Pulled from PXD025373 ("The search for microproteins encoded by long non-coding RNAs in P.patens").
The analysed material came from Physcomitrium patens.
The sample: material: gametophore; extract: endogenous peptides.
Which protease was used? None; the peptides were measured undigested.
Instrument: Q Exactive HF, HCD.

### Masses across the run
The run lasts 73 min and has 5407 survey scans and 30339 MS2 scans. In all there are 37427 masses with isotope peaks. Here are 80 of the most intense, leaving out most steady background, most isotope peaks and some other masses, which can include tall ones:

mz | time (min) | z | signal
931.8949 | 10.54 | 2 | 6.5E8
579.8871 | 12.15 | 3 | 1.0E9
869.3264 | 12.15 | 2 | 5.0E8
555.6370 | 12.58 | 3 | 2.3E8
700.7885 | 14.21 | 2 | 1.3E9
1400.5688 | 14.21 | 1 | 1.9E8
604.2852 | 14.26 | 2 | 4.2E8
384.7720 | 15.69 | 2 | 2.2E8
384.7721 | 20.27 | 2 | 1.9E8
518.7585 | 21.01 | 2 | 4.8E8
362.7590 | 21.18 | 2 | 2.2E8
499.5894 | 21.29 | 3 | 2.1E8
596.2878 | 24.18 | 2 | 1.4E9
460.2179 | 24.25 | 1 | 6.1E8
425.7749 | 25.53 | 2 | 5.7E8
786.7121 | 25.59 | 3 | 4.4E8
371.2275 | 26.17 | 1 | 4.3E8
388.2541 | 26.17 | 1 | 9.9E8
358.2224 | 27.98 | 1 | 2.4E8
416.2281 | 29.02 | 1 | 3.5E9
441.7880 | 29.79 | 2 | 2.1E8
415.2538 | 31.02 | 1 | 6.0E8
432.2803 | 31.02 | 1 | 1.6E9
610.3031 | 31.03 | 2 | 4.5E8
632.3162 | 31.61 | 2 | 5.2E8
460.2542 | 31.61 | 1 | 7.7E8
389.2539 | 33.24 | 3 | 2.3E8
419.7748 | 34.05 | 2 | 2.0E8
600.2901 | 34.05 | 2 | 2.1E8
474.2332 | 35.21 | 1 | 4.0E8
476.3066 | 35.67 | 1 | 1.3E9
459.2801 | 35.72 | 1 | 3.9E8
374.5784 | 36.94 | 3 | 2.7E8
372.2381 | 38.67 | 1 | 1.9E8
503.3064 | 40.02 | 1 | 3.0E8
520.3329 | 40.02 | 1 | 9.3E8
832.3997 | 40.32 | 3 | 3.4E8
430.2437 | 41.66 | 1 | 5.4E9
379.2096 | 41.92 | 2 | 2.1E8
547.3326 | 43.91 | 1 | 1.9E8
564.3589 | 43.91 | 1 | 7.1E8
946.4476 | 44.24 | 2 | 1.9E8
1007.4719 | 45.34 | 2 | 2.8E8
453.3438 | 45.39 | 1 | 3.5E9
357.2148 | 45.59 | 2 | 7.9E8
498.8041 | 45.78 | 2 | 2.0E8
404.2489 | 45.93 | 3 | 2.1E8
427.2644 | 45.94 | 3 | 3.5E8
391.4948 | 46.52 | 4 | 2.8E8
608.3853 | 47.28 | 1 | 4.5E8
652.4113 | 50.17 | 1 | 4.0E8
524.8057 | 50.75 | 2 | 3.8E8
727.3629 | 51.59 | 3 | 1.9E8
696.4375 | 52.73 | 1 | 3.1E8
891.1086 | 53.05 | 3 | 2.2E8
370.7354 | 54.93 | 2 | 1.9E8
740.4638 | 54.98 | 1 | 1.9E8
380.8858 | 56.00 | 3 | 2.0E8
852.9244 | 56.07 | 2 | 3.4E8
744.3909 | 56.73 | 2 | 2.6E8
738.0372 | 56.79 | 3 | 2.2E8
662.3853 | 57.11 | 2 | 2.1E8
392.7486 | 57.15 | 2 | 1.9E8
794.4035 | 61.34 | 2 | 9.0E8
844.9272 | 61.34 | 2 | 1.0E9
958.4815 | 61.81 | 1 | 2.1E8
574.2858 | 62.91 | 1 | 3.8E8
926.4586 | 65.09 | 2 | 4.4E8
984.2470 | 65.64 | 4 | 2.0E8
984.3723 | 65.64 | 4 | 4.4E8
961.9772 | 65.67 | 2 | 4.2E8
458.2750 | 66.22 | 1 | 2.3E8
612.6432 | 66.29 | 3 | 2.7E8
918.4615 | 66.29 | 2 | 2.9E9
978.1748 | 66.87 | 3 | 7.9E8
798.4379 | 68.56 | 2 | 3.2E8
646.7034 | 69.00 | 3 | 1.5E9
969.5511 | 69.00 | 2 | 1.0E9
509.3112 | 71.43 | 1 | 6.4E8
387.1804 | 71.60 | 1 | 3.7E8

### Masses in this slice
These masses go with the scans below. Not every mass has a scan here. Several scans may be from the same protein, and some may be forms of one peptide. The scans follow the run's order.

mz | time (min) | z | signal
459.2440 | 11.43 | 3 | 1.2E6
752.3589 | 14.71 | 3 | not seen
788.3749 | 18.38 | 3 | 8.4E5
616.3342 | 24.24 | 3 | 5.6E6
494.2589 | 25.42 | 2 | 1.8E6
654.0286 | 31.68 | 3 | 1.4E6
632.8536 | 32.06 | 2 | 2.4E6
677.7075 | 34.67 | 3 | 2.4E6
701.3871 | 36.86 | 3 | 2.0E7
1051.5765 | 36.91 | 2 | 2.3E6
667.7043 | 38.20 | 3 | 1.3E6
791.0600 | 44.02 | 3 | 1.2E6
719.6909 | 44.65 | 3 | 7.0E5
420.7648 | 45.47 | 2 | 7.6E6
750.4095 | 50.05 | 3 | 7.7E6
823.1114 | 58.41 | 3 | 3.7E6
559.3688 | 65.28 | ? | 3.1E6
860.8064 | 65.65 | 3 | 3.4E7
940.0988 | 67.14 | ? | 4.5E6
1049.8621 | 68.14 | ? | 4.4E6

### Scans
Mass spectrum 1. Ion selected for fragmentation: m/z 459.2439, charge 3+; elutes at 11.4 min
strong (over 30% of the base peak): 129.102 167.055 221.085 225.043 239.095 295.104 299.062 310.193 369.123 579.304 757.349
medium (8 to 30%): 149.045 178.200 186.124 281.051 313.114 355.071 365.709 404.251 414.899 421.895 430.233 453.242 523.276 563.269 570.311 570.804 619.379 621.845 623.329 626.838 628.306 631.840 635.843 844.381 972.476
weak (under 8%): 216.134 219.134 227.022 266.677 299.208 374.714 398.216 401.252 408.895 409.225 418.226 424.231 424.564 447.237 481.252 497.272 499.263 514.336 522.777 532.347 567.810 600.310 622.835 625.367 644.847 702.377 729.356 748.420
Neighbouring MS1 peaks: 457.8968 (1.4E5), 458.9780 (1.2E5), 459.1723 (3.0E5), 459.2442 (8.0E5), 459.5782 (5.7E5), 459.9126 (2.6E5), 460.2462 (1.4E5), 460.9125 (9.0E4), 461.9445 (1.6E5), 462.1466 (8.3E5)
Best hit: (ac)-AQRTEESKGKLS (confidence 0.99)
What each peak is:
* 219.134 = y2
* 266.677 = y5^2+
* 299.208 = internal GKL
* 310.193 = y6^2+
* 365.709 = y7-H2O^2+
* 374.714 = y7^2+
* 398.216 = b3
* 401.252 = internal SKGK
* 404.251 = y4
* 430.233 = y8-H2O^2+
* 453.242 = parent-H2O^3+
* 481.252 = b4-H2O
* 499.263 = b4
* 514.336 = y5-H2O
* 532.347 = y5
* 567.810 = y10^2+
* 579.304 = b10^2+
* 600.310 = a5
* 619.379 = y6
* 622.835 = y11-H2O^2+
* 623.329 = y11-NH3^2+
* 626.838 = b11-H2O^2+
* 628.306 = b5
* 631.840 = y11^2+
* 635.843 = b11^2+
* 729.356 = a6
* 748.420 = y7
* 757.349 = b6
* 844.381 = b7
* 972.476 = b8

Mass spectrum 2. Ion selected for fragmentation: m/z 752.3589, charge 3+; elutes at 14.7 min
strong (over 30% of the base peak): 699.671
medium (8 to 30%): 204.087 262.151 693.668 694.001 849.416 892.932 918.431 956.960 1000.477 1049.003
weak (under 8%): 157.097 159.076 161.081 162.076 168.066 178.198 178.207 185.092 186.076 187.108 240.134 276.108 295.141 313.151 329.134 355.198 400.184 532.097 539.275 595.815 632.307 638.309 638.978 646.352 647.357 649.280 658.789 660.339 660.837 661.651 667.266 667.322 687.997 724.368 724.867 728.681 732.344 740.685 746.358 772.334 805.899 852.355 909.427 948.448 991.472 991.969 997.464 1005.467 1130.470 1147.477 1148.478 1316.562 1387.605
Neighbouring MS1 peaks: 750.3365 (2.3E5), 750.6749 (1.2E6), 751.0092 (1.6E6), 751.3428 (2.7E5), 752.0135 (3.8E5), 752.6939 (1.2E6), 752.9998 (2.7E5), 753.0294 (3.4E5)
Best hit: ASPSQSSYQELRGGGSSAKDSR (confidence 0.99)
What each peak is:
* 159.076 = b2
* 262.151 = y2
* 295.141 = internal PSQ-H2O
* 313.151 = internal PSQ
* 400.184 = internal SPSQ
* 539.275 = y11^2+
* 595.815 = y12^2+
* 660.339 = y13^2+
* 660.837 = y13^2+ M+1
* 667.322 = y19^3+
* 699.671 = y20^3+
* 724.368 = y14^2+
* 724.867 = y14^2+ M+1
* 728.681 = y21^3+
* 746.358 = parent-H2O^3+
* 805.899 = y15^2+
* 849.416 = y16^2+
* 892.932 = y17^2+
* 948.448 = y18-NH3^2+
* 956.960 = y18^2+
* 991.472 = y19-H2O^2+
* 991.969 = y19-NH3^2+
* 997.464 = b20^2+
* 1000.477 = y19^2+
* 1049.003 = y20^2+

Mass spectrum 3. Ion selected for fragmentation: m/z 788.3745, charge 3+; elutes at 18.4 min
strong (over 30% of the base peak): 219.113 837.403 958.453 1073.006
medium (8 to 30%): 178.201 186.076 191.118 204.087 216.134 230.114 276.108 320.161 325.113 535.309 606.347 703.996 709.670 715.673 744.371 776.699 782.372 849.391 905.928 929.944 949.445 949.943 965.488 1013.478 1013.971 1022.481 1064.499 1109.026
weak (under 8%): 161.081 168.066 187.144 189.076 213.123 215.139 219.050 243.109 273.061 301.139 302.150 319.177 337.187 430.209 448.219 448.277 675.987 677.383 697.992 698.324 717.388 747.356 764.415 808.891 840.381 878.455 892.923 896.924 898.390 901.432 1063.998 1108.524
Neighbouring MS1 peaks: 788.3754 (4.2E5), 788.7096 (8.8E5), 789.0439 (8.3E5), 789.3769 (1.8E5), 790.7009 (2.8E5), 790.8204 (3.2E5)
Best hit: FATQGGQGEGSYSKSNSAASKTLS (confidence 0.99)
What each peak is:
* 187.144 = internal TL-CO
* 191.118 = a2
* 215.139 = internal TL
* 216.134 = internal SK
* 219.113 = b2
* 230.114 = internal TQ
* 243.109 = internal QGG
* 302.150 = b3-H2O
* 320.161 = b3
* 430.209 = b4-H2O
* 448.219 = b4
* 448.277 = y4
* 535.309 = y5
* 606.347 = y6
* 677.383 = y7
* 715.673 = y22^3+
* 744.371 = y15^2+
* 764.415 = y8
* 782.372 = parent-H2O^3+
* 808.891 = y16^2+
* 837.403 = y17^2+
* 878.455 = y9
* 892.923 = y18-NH3^2+
* 901.432 = y18^2+
* 929.944 = y19^2+
* 949.445 = y20-H2O^2+
* 949.943 = y20-NH3^2+
* 958.453 = y20^2+
* 965.488 = y10
* 1022.481 = b21^2+
* 1063.998 = b22-H2O^2+
* 1064.499 = b22-H2O^2+ M+1
* 1073.006 = b22^2+
* 1108.524 = y23^2+
* 1109.026 = y23^2+ M+1

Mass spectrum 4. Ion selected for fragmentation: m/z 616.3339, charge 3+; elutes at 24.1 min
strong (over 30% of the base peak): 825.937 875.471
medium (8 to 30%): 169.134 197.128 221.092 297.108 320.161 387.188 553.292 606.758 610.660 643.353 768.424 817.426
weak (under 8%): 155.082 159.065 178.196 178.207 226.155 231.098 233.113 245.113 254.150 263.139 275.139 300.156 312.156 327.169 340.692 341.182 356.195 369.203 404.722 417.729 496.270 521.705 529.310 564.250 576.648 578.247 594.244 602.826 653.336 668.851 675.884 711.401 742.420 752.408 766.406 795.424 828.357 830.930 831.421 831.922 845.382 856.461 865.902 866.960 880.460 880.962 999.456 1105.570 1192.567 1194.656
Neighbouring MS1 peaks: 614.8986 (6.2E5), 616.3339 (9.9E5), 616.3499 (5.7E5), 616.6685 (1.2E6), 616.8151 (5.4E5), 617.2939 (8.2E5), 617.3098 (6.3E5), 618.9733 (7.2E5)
Best hit: PVDNARPLQNVNGRPVT (confidence 0.99)
What each peak is:
* 169.134 = a2
* 197.128 = b2
* 312.156 = b3
* 327.169 = b6^2+
* 356.195 = internal LQN
* 496.270 = b9^2+
* 529.310 = y5
* 553.292 = b10^2+
* 602.826 = b11^2+
* 610.660 = parent-NH3^3+
* 643.353 = y6
* 653.336 = b6
* 675.884 = y12^2+
* 711.401 = y13^2+
* 742.420 = y7
* 766.406 = b14^2+
* 768.424 = y14^2+
* 817.426 = y15-NH3^2+
* 825.937 = y15^2+
* 856.461 = y8
* 866.960 = y16-NH3^2+
* 875.471 = y16^2+
* 1105.570 = b10
* 1194.656 = y11

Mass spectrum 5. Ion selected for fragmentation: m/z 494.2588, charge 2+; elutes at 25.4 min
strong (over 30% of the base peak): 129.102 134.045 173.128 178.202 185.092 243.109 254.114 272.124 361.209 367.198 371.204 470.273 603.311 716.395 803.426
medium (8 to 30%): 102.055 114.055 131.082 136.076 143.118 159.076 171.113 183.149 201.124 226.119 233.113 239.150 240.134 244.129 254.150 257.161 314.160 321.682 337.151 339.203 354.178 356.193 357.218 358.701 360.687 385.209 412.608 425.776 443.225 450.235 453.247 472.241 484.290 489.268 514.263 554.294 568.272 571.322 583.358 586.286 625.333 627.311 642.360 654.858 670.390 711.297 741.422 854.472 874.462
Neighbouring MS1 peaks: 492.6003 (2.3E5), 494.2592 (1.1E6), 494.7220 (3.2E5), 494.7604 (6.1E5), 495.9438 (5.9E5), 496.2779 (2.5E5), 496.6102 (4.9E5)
Best hit: PSSLLREGE (confidence 0.45) or PSSLETTPR (confidence 0.15)
What each peak is under the best match:
* 102.055 = immonium E
* 185.092 = b2
* 244.129 = a3
* 254.114 = b3-H2O
* 272.124 = b3
* 358.701 = y6^2+
* 367.198 = b4-H2O
* 385.209 = b4
* 586.286 = y5-NH3
* 603.311 = y5
* 716.395 = y6
* 803.426 = y7

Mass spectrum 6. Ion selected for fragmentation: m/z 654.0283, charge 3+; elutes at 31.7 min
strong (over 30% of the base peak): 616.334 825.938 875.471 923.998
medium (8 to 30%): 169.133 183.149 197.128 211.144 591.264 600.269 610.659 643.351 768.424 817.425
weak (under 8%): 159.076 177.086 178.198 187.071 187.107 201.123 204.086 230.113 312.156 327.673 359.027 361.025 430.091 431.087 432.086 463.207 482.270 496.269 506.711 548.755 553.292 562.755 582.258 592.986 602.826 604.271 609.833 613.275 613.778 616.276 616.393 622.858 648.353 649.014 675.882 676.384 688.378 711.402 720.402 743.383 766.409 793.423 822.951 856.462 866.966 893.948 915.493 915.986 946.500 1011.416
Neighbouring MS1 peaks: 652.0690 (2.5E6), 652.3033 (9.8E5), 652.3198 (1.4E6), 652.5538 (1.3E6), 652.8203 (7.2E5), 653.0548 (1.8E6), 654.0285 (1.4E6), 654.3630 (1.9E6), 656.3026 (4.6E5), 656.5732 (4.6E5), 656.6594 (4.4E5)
Compared with scan 4, the neutral mass is about 113.08 Da heavier. The peaks in common include scan 4's y6, y8, y12^2+, y13^2+, y14^2+, y15^2+ and y16^2+. Shifted by that mass, divided by the ion's charge: scan 4's b10^2+ to 609.833 (b11^2+ here), b14^2+ to 822.951 (b15^2+ here).
Best hit: IPVDNARPLQNVNGRPVT (confidence 0.99)
What each peak is:
* 169.133 = internal PV-CO
* 183.149 = a2
* 197.128 = internal PV
* 201.123 = y2-H2O
* 211.144 = b2
* 312.156 = internal PVD
* 609.833 = b11^2+
* 616.334 = y17^3+
* 643.351 = y6
* 648.353 = parent-NH3^3+
* 675.882 = y12^2+
* 676.384 = y12^2+ M+1
* 711.402 = y13^2+
* 768.424 = y14^2+
* 817.425 = y15-NH3^2+
* 822.951 = b15^2+
* 825.938 = y15^2+
* 856.462 = y8
* 875.471 = y16^2+
* 915.493 = y17-NH3^2+
* 915.986 = y17-NH3^2+ M+1
* 923.998 = y17^2+

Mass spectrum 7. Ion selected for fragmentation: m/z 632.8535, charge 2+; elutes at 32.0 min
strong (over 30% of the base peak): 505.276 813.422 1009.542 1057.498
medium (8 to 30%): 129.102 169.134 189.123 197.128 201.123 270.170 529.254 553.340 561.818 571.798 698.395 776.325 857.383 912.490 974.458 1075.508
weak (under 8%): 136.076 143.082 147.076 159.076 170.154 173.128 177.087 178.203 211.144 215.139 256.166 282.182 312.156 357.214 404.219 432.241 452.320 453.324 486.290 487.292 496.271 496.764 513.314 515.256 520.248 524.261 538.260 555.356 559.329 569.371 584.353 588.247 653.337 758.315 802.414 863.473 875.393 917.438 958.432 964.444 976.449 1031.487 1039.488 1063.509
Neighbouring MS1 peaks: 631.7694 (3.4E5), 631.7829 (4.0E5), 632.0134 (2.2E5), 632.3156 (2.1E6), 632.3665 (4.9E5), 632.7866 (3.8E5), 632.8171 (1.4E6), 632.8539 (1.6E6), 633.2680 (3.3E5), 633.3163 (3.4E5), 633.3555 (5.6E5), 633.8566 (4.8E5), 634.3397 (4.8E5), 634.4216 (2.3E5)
Best hit: AAIPVDNARPLQ (confidence 0.99)
What each peak is:
* 143.082 = b2
* 147.076 = y1
* 169.134 = internal PV-CO
* 197.128 = internal PV
* 211.144 = internal IP
* 256.166 = b3
* 282.182 = internal AIP
* 312.156 = internal PVD
* 357.214 = y3
* 496.271 = y9-H2O^2+
* 496.764 = y9-NH3^2+
* 505.276 = y9^2+
* 513.314 = y4
* 561.818 = y10^2+
* 584.353 = y5
* 653.337 = internal PVDNAR
* 698.395 = y6
* 813.422 = y7
* 912.490 = y8
* 1009.542 = y9
Probably co-isolated: VTVKMGADDGTLG, 2+, precursor 632.32. Ions: y2 189.123, b2 201.123, b5 559.329, b8 802.414, b9 917.438, y10 964.444, b10 974.458, y11 1063.509, b11 1075.508

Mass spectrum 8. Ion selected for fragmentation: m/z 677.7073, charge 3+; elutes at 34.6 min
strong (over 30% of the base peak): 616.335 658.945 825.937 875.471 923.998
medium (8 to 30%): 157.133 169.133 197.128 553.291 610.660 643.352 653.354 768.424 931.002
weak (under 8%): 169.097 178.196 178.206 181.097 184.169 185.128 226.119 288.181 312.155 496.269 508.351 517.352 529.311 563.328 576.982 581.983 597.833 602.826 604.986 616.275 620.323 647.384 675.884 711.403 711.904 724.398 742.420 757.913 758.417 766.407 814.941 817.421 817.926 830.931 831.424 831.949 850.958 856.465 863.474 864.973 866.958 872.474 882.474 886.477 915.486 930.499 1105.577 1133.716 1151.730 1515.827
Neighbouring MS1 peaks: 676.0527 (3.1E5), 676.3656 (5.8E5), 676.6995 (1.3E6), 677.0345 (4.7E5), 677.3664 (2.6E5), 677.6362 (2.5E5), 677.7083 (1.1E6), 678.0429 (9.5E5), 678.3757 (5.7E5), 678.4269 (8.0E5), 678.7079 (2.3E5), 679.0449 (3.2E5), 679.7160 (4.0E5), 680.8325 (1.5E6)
Against scan 6, the neutral mass is about 71.04 Da heavier. The peaks in common include scan 6's y8, y12^2+, y13^2+, y14^2+, y15^2+, y16^2+, y17^2+ and y17^3+.
Best hit: AIPVDNARPLQNVNGRPVT (confidence 0.99)
What each peak is:
* 157.133 = a2
* 169.133 = internal PV-CO
* 185.128 = b2
* 197.128 = internal PV
* 312.155 = internal PVD
* 529.311 = y5
* 597.833 = y11^2+
* 616.335 = y17^3+
* 643.352 = y6
* 675.884 = y12^2+
* 711.403 = y13^2+
* 711.904 = y13^2+ M+1
* 742.420 = y7
* 768.424 = y14^2+
* 817.421 = y15-NH3^2+
* 817.926 = y15-NH3^2+ M+1
* 825.937 = y15^2+
* 856.465 = y8
* 866.958 = y16-NH3^2+
* 875.471 = y16^2+
* 915.486 = y17-NH3^2+
* 923.998 = y17^2+

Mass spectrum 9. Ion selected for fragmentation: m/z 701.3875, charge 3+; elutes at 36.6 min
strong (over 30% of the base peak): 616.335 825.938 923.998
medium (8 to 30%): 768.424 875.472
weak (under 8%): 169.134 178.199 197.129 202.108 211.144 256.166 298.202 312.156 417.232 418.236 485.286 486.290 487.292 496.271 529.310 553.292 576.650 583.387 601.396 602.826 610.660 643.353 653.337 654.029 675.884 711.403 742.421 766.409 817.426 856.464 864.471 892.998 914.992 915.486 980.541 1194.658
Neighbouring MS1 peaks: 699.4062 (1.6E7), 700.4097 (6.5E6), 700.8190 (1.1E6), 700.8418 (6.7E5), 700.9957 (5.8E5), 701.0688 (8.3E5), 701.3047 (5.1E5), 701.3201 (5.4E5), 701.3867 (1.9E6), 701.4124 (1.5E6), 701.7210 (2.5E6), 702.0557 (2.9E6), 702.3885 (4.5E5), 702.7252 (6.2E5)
Against scan 8, this peptide measures about 71.04 Da heavier. The peaks in common include that scan's y8, y12^2+, y13^2+, y14^2+, y15^2+, y16^2+, y17^2+ and y17^3+. Moved by the same mass: scan 8's b2 to 256.166 (b3 here).
Best hit: AAIPVDNARPLQNVNGRPVT (confidence 0.99)
What each peak is:
* 169.134 = internal PV-CO
* 197.129 = internal PV
* 211.144 = internal IP
* 256.166 = b3
* 312.156 = internal PVD
* 529.310 = y5
* 616.335 = y17^3+
* 643.353 = y6
* 653.337 = internal PVDNAR
* 654.029 = y18^3+
* 675.884 = y12^2+
* 711.403 = y13^2+
* 742.421 = y7
* 768.424 = y14^2+
* 817.426 = y15-NH3^2+
* 825.938 = y15^2+
* 856.464 = y8
* 875.472 = y16^2+
* 914.992 = y17-H2O^2+
* 915.486 = y17-NH3^2+
* 923.998 = y17^2+
* 980.541 = y18^2+
* 1194.658 = y11

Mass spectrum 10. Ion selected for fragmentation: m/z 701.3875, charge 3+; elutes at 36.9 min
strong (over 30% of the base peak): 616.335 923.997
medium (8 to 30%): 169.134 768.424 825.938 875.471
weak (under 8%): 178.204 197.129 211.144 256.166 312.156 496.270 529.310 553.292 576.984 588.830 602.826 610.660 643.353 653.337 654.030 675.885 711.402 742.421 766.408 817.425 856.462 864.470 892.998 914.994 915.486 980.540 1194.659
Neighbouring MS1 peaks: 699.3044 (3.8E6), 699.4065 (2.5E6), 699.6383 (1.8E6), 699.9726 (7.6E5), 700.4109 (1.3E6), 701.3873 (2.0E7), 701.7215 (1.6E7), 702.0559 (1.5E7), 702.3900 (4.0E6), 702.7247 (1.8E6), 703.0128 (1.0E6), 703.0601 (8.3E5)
The same precursor as scan 9 and at about the same time. Recurring here: scan 9's y13^2+, y14^2+, y15^2+, y16^2+, y17^2+, y17^3+, y18^2+ and y18^3+.
Best hit: AAIPVDNARPLQNVNGRPVT (confidence 0.99)
What each peak is:
* 169.134 = internal PV-CO
* 197.129 = internal PV
* 211.144 = internal IP
* 256.166 = b3
* 312.156 = internal PVD
* 529.310 = y5
* 588.830 = y11-H2O^2+
* 616.335 = y17^3+
* 643.353 = y6
* 653.337 = internal PVDNAR
* 654.030 = y18^3+
* 675.885 = y12^2+
* 711.402 = y13^2+
* 742.421 = y7
* 768.424 = y14^2+
* 817.425 = y15-NH3^2+
* 825.938 = y15^2+
* 856.462 = y8
* 875.471 = y16^2+
* 914.994 = y17-H2O^2+
* 915.486 = y17-NH3^2+
* 923.997 = y17^2+
* 980.540 = y18^2+
* 1194.659 = y11

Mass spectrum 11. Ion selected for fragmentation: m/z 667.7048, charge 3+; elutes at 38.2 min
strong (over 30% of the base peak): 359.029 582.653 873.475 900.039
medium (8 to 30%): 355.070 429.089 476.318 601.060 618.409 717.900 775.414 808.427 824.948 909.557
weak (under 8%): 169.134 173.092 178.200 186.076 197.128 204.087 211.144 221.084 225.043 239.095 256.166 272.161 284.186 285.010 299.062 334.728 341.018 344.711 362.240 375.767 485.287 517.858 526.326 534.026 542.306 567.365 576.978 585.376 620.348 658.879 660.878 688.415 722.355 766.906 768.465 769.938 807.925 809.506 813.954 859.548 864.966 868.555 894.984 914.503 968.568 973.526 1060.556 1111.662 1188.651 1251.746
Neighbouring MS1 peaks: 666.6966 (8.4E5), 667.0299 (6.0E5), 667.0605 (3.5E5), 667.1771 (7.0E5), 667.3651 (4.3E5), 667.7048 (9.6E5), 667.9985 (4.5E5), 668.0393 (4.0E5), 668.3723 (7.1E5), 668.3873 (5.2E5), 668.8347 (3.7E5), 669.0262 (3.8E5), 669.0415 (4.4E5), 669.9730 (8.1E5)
Against scan 9, the neutral mass is about 101.05 Da lighter. The peaks in common include scan 9's b3. Shifted by that mass, divided by the ion's charge: that scan's y6 to 542.306 (y5 here), y13^2+ to 660.878 (y12^2+ here), y14^2+ to 717.900 (y13^2+ here), y15^2+ to 775.414 (y14^2+ here), y16^2+ to 824.948 (y15^2+ here).
Best hit: AAIPVDNARPLQNVNGRPV (confidence 0.90)
What each peak is:
* 197.128 = y2-H2O
* 256.166 = b3
* 542.306 = y5
* 582.653 = y16^3+
* 620.348 = y17^3+
* 660.878 = y12^2+
* 717.900 = y13^2+
* 766.906 = y14-NH3^2+
* 775.414 = y14^2+
* 824.948 = y15^2+
* 864.966 = y16-NH3^2+
* 873.475 = y16^2+

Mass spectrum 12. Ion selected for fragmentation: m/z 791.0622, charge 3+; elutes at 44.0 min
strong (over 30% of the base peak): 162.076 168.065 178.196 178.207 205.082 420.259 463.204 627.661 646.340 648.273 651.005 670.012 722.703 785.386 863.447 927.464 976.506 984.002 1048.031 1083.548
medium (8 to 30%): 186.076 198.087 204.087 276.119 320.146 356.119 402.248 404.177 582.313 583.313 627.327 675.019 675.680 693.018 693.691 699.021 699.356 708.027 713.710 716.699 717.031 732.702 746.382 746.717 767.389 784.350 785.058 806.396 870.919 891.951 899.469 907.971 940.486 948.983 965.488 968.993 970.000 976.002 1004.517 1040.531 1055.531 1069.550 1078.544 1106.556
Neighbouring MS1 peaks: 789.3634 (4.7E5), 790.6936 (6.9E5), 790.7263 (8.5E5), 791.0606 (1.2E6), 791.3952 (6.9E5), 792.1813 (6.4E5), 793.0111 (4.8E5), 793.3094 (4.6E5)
Best hit: no confident match

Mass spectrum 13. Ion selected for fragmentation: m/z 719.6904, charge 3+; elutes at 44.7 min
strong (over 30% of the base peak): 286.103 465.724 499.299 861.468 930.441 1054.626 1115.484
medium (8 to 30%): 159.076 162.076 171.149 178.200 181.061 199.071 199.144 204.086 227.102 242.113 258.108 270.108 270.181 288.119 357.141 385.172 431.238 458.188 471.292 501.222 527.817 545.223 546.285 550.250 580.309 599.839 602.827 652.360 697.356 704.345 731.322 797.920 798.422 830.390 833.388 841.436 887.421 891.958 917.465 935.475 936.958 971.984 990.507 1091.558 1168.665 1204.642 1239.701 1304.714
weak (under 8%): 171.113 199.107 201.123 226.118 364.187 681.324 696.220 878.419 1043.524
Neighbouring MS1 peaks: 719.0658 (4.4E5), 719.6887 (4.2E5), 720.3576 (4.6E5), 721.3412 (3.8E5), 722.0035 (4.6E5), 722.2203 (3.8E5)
Best hit: (ac)-SSASTSGSFVLTEPQHPVAGR (confidence 0.99)
What each peak is:
* 199.071 = b2-H2O
* 270.108 = b3-H2O
* 288.119 = b3
* 357.141 = b4-H2O
* 431.238 = y8^2+
* 458.188 = b5-H2O
* 499.299 = y5
* 545.223 = b6-H2O
* 546.285 = y10^2+
* 602.827 = y11^2+
* 652.360 = y12^2+
* 797.920 = y15^2+
* 798.422 = y15^2+ M+1
* 841.436 = y16^2+
* 861.468 = y8
* 878.419 = b17^2+
* 891.958 = y17^2+
* 935.475 = y18^2+
* 990.507 = y9
* 1091.558 = y10
* 1204.642 = y11

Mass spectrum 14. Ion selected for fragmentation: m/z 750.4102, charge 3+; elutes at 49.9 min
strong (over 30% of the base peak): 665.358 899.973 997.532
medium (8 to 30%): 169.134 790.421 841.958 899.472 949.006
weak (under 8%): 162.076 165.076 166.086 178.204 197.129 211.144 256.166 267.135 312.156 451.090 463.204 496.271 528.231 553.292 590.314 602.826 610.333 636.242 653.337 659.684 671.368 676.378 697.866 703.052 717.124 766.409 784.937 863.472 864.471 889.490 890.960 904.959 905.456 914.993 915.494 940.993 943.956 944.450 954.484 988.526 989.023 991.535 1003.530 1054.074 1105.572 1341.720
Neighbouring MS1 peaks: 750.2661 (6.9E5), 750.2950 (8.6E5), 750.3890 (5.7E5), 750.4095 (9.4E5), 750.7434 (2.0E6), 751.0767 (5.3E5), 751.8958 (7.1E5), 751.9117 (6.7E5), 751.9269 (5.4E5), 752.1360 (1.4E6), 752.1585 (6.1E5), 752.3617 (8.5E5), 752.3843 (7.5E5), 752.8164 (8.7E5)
Relative to scan 9, the neutral mass is about 147.07 Da heavier. The peaks in common include that scan's b3. Shifted by that mass: that scan's y5 to 676.378 (y6 here), y6 to 790.421 (y7 here), y7 to 889.490 (y8 here), y8 to 1003.530 (y9 here), y11 to 1341.720 (y12 here).
Best hit: AAIPVDNARPLQNVNGRPVTF (confidence 0.99)
What each peak is:
* 166.086 = y1
* 169.134 = internal PV-CO
* 197.129 = internal PV
* 211.144 = internal IP
* 256.166 = b3
* 267.135 = y2
* 312.156 = internal PVD
* 653.337 = internal PVDNAR
* 665.358 = y18^3+
* 671.368 = y12^2+
* 676.378 = y6
* 703.052 = y19^3+
* 784.937 = y14^2+
* 790.421 = y7
* 841.958 = y15^2+
* 889.490 = y8
* 890.960 = y16-NH3^2+
* 899.472 = y16^2+
* 899.973 = y16^2+ M+1
* 949.006 = y17^2+
* 988.526 = b10-NH3
* 989.023 = y18-NH3^2+
* 997.532 = y18^2+
* 1003.530 = y9
* 1054.074 = y19^2+
* 1341.720 = y12

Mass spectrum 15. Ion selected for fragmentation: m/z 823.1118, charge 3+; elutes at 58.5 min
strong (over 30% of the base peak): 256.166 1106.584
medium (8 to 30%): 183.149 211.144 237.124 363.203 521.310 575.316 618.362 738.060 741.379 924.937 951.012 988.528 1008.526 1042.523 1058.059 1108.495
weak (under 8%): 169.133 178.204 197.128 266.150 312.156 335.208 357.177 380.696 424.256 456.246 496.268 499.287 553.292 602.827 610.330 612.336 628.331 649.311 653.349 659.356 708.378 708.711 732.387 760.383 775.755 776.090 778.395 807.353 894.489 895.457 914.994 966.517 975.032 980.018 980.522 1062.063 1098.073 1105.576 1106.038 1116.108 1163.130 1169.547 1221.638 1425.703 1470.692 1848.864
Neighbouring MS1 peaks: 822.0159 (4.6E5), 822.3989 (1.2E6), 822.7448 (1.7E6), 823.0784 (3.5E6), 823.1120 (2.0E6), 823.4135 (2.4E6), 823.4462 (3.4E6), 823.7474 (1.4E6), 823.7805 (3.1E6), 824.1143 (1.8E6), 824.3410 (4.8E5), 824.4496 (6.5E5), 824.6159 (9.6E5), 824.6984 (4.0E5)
Relative to scan 14, the neutral mass is about 218.10 Da heavier. Recurring here: that scan's b3. Moved by the same mass, divided by the ion's charge: that scan's y6 to 894.489 (y8 here), y7 to 1008.526 (y9 here), y9 to 1221.638 (y11 here), y15^2+ to 951.012 (y17^2+ here), y17^2+ to 1058.059 (y19^2+ here).
Best hit: AAIPVDNARPLQNVNGRPVTFFA (confidence 0.90)
What each peak is:
* 169.133 = internal PV-CO
* 183.149 = internal IP-CO
* 197.128 = internal PV
* 211.144 = internal IP
* 237.124 = y2
* 256.166 = b3
* 312.156 = internal PVD
* 335.208 = b4-H2O
* 738.060 = y20^3+
* 775.755 = y21^3+
* 776.090 = y21^3+ M+1
* 894.489 = y8
* 951.012 = y17^2+
* 988.528 = b10-NH3
* 1008.526 = y9
* 1058.059 = y19^2+
* 1098.073 = y20-NH3^2+
* 1106.584 = y20^2+
* 1116.108 = b21^2+
* 1163.130 = y21^2+
* 1221.638 = y11

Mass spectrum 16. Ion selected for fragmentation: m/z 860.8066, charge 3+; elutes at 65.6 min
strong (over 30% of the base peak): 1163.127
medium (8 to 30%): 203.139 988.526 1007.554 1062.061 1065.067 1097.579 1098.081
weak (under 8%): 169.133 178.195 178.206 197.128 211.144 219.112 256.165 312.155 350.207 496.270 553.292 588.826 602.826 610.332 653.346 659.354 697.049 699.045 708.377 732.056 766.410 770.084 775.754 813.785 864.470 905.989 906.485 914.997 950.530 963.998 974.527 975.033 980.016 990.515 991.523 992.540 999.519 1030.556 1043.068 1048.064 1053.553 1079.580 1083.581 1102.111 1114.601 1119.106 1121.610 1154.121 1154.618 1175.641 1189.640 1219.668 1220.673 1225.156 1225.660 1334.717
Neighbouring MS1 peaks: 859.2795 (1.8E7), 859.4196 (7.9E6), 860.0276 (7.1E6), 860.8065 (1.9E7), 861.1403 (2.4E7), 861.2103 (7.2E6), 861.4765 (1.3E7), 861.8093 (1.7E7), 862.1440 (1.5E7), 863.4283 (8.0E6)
Against scan 15, this peptide measures about 113.08 Da heavier. Shared peaks include that scan's b3. Shifted by that mass, divided by the ion's charge: that scan's y2 to 350.207 (y3 here), y9 to 1121.610 (y10 here), y11 to 1334.717 (y12 here), y19^2+ to 1114.601 (y20^2+ here), y20^2+ to 1163.127 (y21^2+ here).
Best hit: AAIPVDNARPLQNVNGRPVTFFAL (confidence 0.99)
What each peak is:
* 169.133 = internal PV-CO
* 197.128 = internal PV
* 203.139 = y2
* 211.144 = internal IP
* 219.112 = internal FA
* 256.165 = b3
* 312.155 = internal PVD
* 350.207 = y3
* 659.354 = y12-NH3^2+
* 775.754 = y21^3+
* 988.526 = b10-NH3
* 1065.067 = y19^2+
* 1114.601 = y20^2+
* 1121.610 = y10
* 1154.121 = y21-H2O^2+
* 1154.618 = y21-NH3^2+
* 1163.127 = y21^2+
* 1189.640 = b22^2+
* 1219.668 = y22^2+
* 1220.673 = y11
* 1225.156 = b23^2+
* 1225.660 = b23^2+ M+1
* 1334.717 = y12

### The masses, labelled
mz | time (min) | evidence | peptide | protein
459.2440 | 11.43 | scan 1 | (ac)-AQRTEESKGKLS | Uncharacterized protein (A0A2K1KVS8)
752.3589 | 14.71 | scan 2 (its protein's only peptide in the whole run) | ASPSQSSYQELRGGGSSAKDSR | Heat shock factor binding protein (A0A2K1J753) (rests on one peptide)
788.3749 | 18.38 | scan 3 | FATQGGQGEGSYSKSNSAASKTLS | Uncharacterized protein (A0A2K1KVS8)
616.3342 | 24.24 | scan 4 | PVDNARPLQNVNGRPVT | Alpha-carbonic anhydrase domain-containing protein (A0A7I4EI16)
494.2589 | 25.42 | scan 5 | PSSLLREGE (only a guess) | -
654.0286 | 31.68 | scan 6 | IPVDNARPLQNVNGRPVT | Alpha-carbonic anhydrase domain-containing protein (A0A7I4EI16)
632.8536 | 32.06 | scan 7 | AAIPVDNARPLQ | Alpha-carbonic anhydrase domain-containing protein (A0A7I4EI16)
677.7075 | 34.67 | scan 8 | AIPVDNARPLQNVNGRPVT | Alpha-carbonic anhydrase domain-containing protein (A0A7I4EI16)
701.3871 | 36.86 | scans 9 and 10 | AAIPVDNARPLQNVNGRPVT | Alpha-carbonic anhydrase domain-containing protein (A0A7I4EI16)
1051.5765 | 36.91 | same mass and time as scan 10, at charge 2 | AAIPVDNARPLQNVNGRPVT | Alpha-carbonic anhydrase domain-containing protein (A0A7I4EI16)
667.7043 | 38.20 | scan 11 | AAIPVDNARPLQNVNGRPV | Alpha-carbonic anhydrase domain-containing protein (A0A7I4EI16)
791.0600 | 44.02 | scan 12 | unlabelled | -
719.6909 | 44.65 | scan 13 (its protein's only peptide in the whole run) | (ac)-SSASTSGSFVLTEPQHPVAGR | Uncharacterized protein (A0A2K1JGV3) (rests on one peptide)
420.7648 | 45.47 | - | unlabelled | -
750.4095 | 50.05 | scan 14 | AAIPVDNARPLQNVNGRPVTF | Alpha-carbonic anhydrase domain-containing protein (A0A7I4EI16)
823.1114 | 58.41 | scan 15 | AAIPVDNARPLQNVNGRPVTFFA | Alpha-carbonic anhydrase domain-containing protein (A0A7I4EI16)
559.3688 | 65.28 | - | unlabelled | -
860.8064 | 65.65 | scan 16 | AAIPVDNARPLQNVNGRPVTFFAL | Alpha-carbonic anhydrase domain-containing protein (A0A7I4EI16)
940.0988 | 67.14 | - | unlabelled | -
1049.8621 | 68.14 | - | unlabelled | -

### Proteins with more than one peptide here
- Scans 1 and 3: 2 peptides of Uncharacterized protein (LOC112280553, A0A2K1KVS8). These scans cover residues 2-37 of its 384 residues.
- Scans 4, 6, 7, 8, 9, 10, 11, 14, 15 and 16: 9 peptides of Alpha-carbonic anhydrase domain-containing protein (LOC112284350, A0A7I4EI16). These scans cover residues 310-333 of its 333 residues.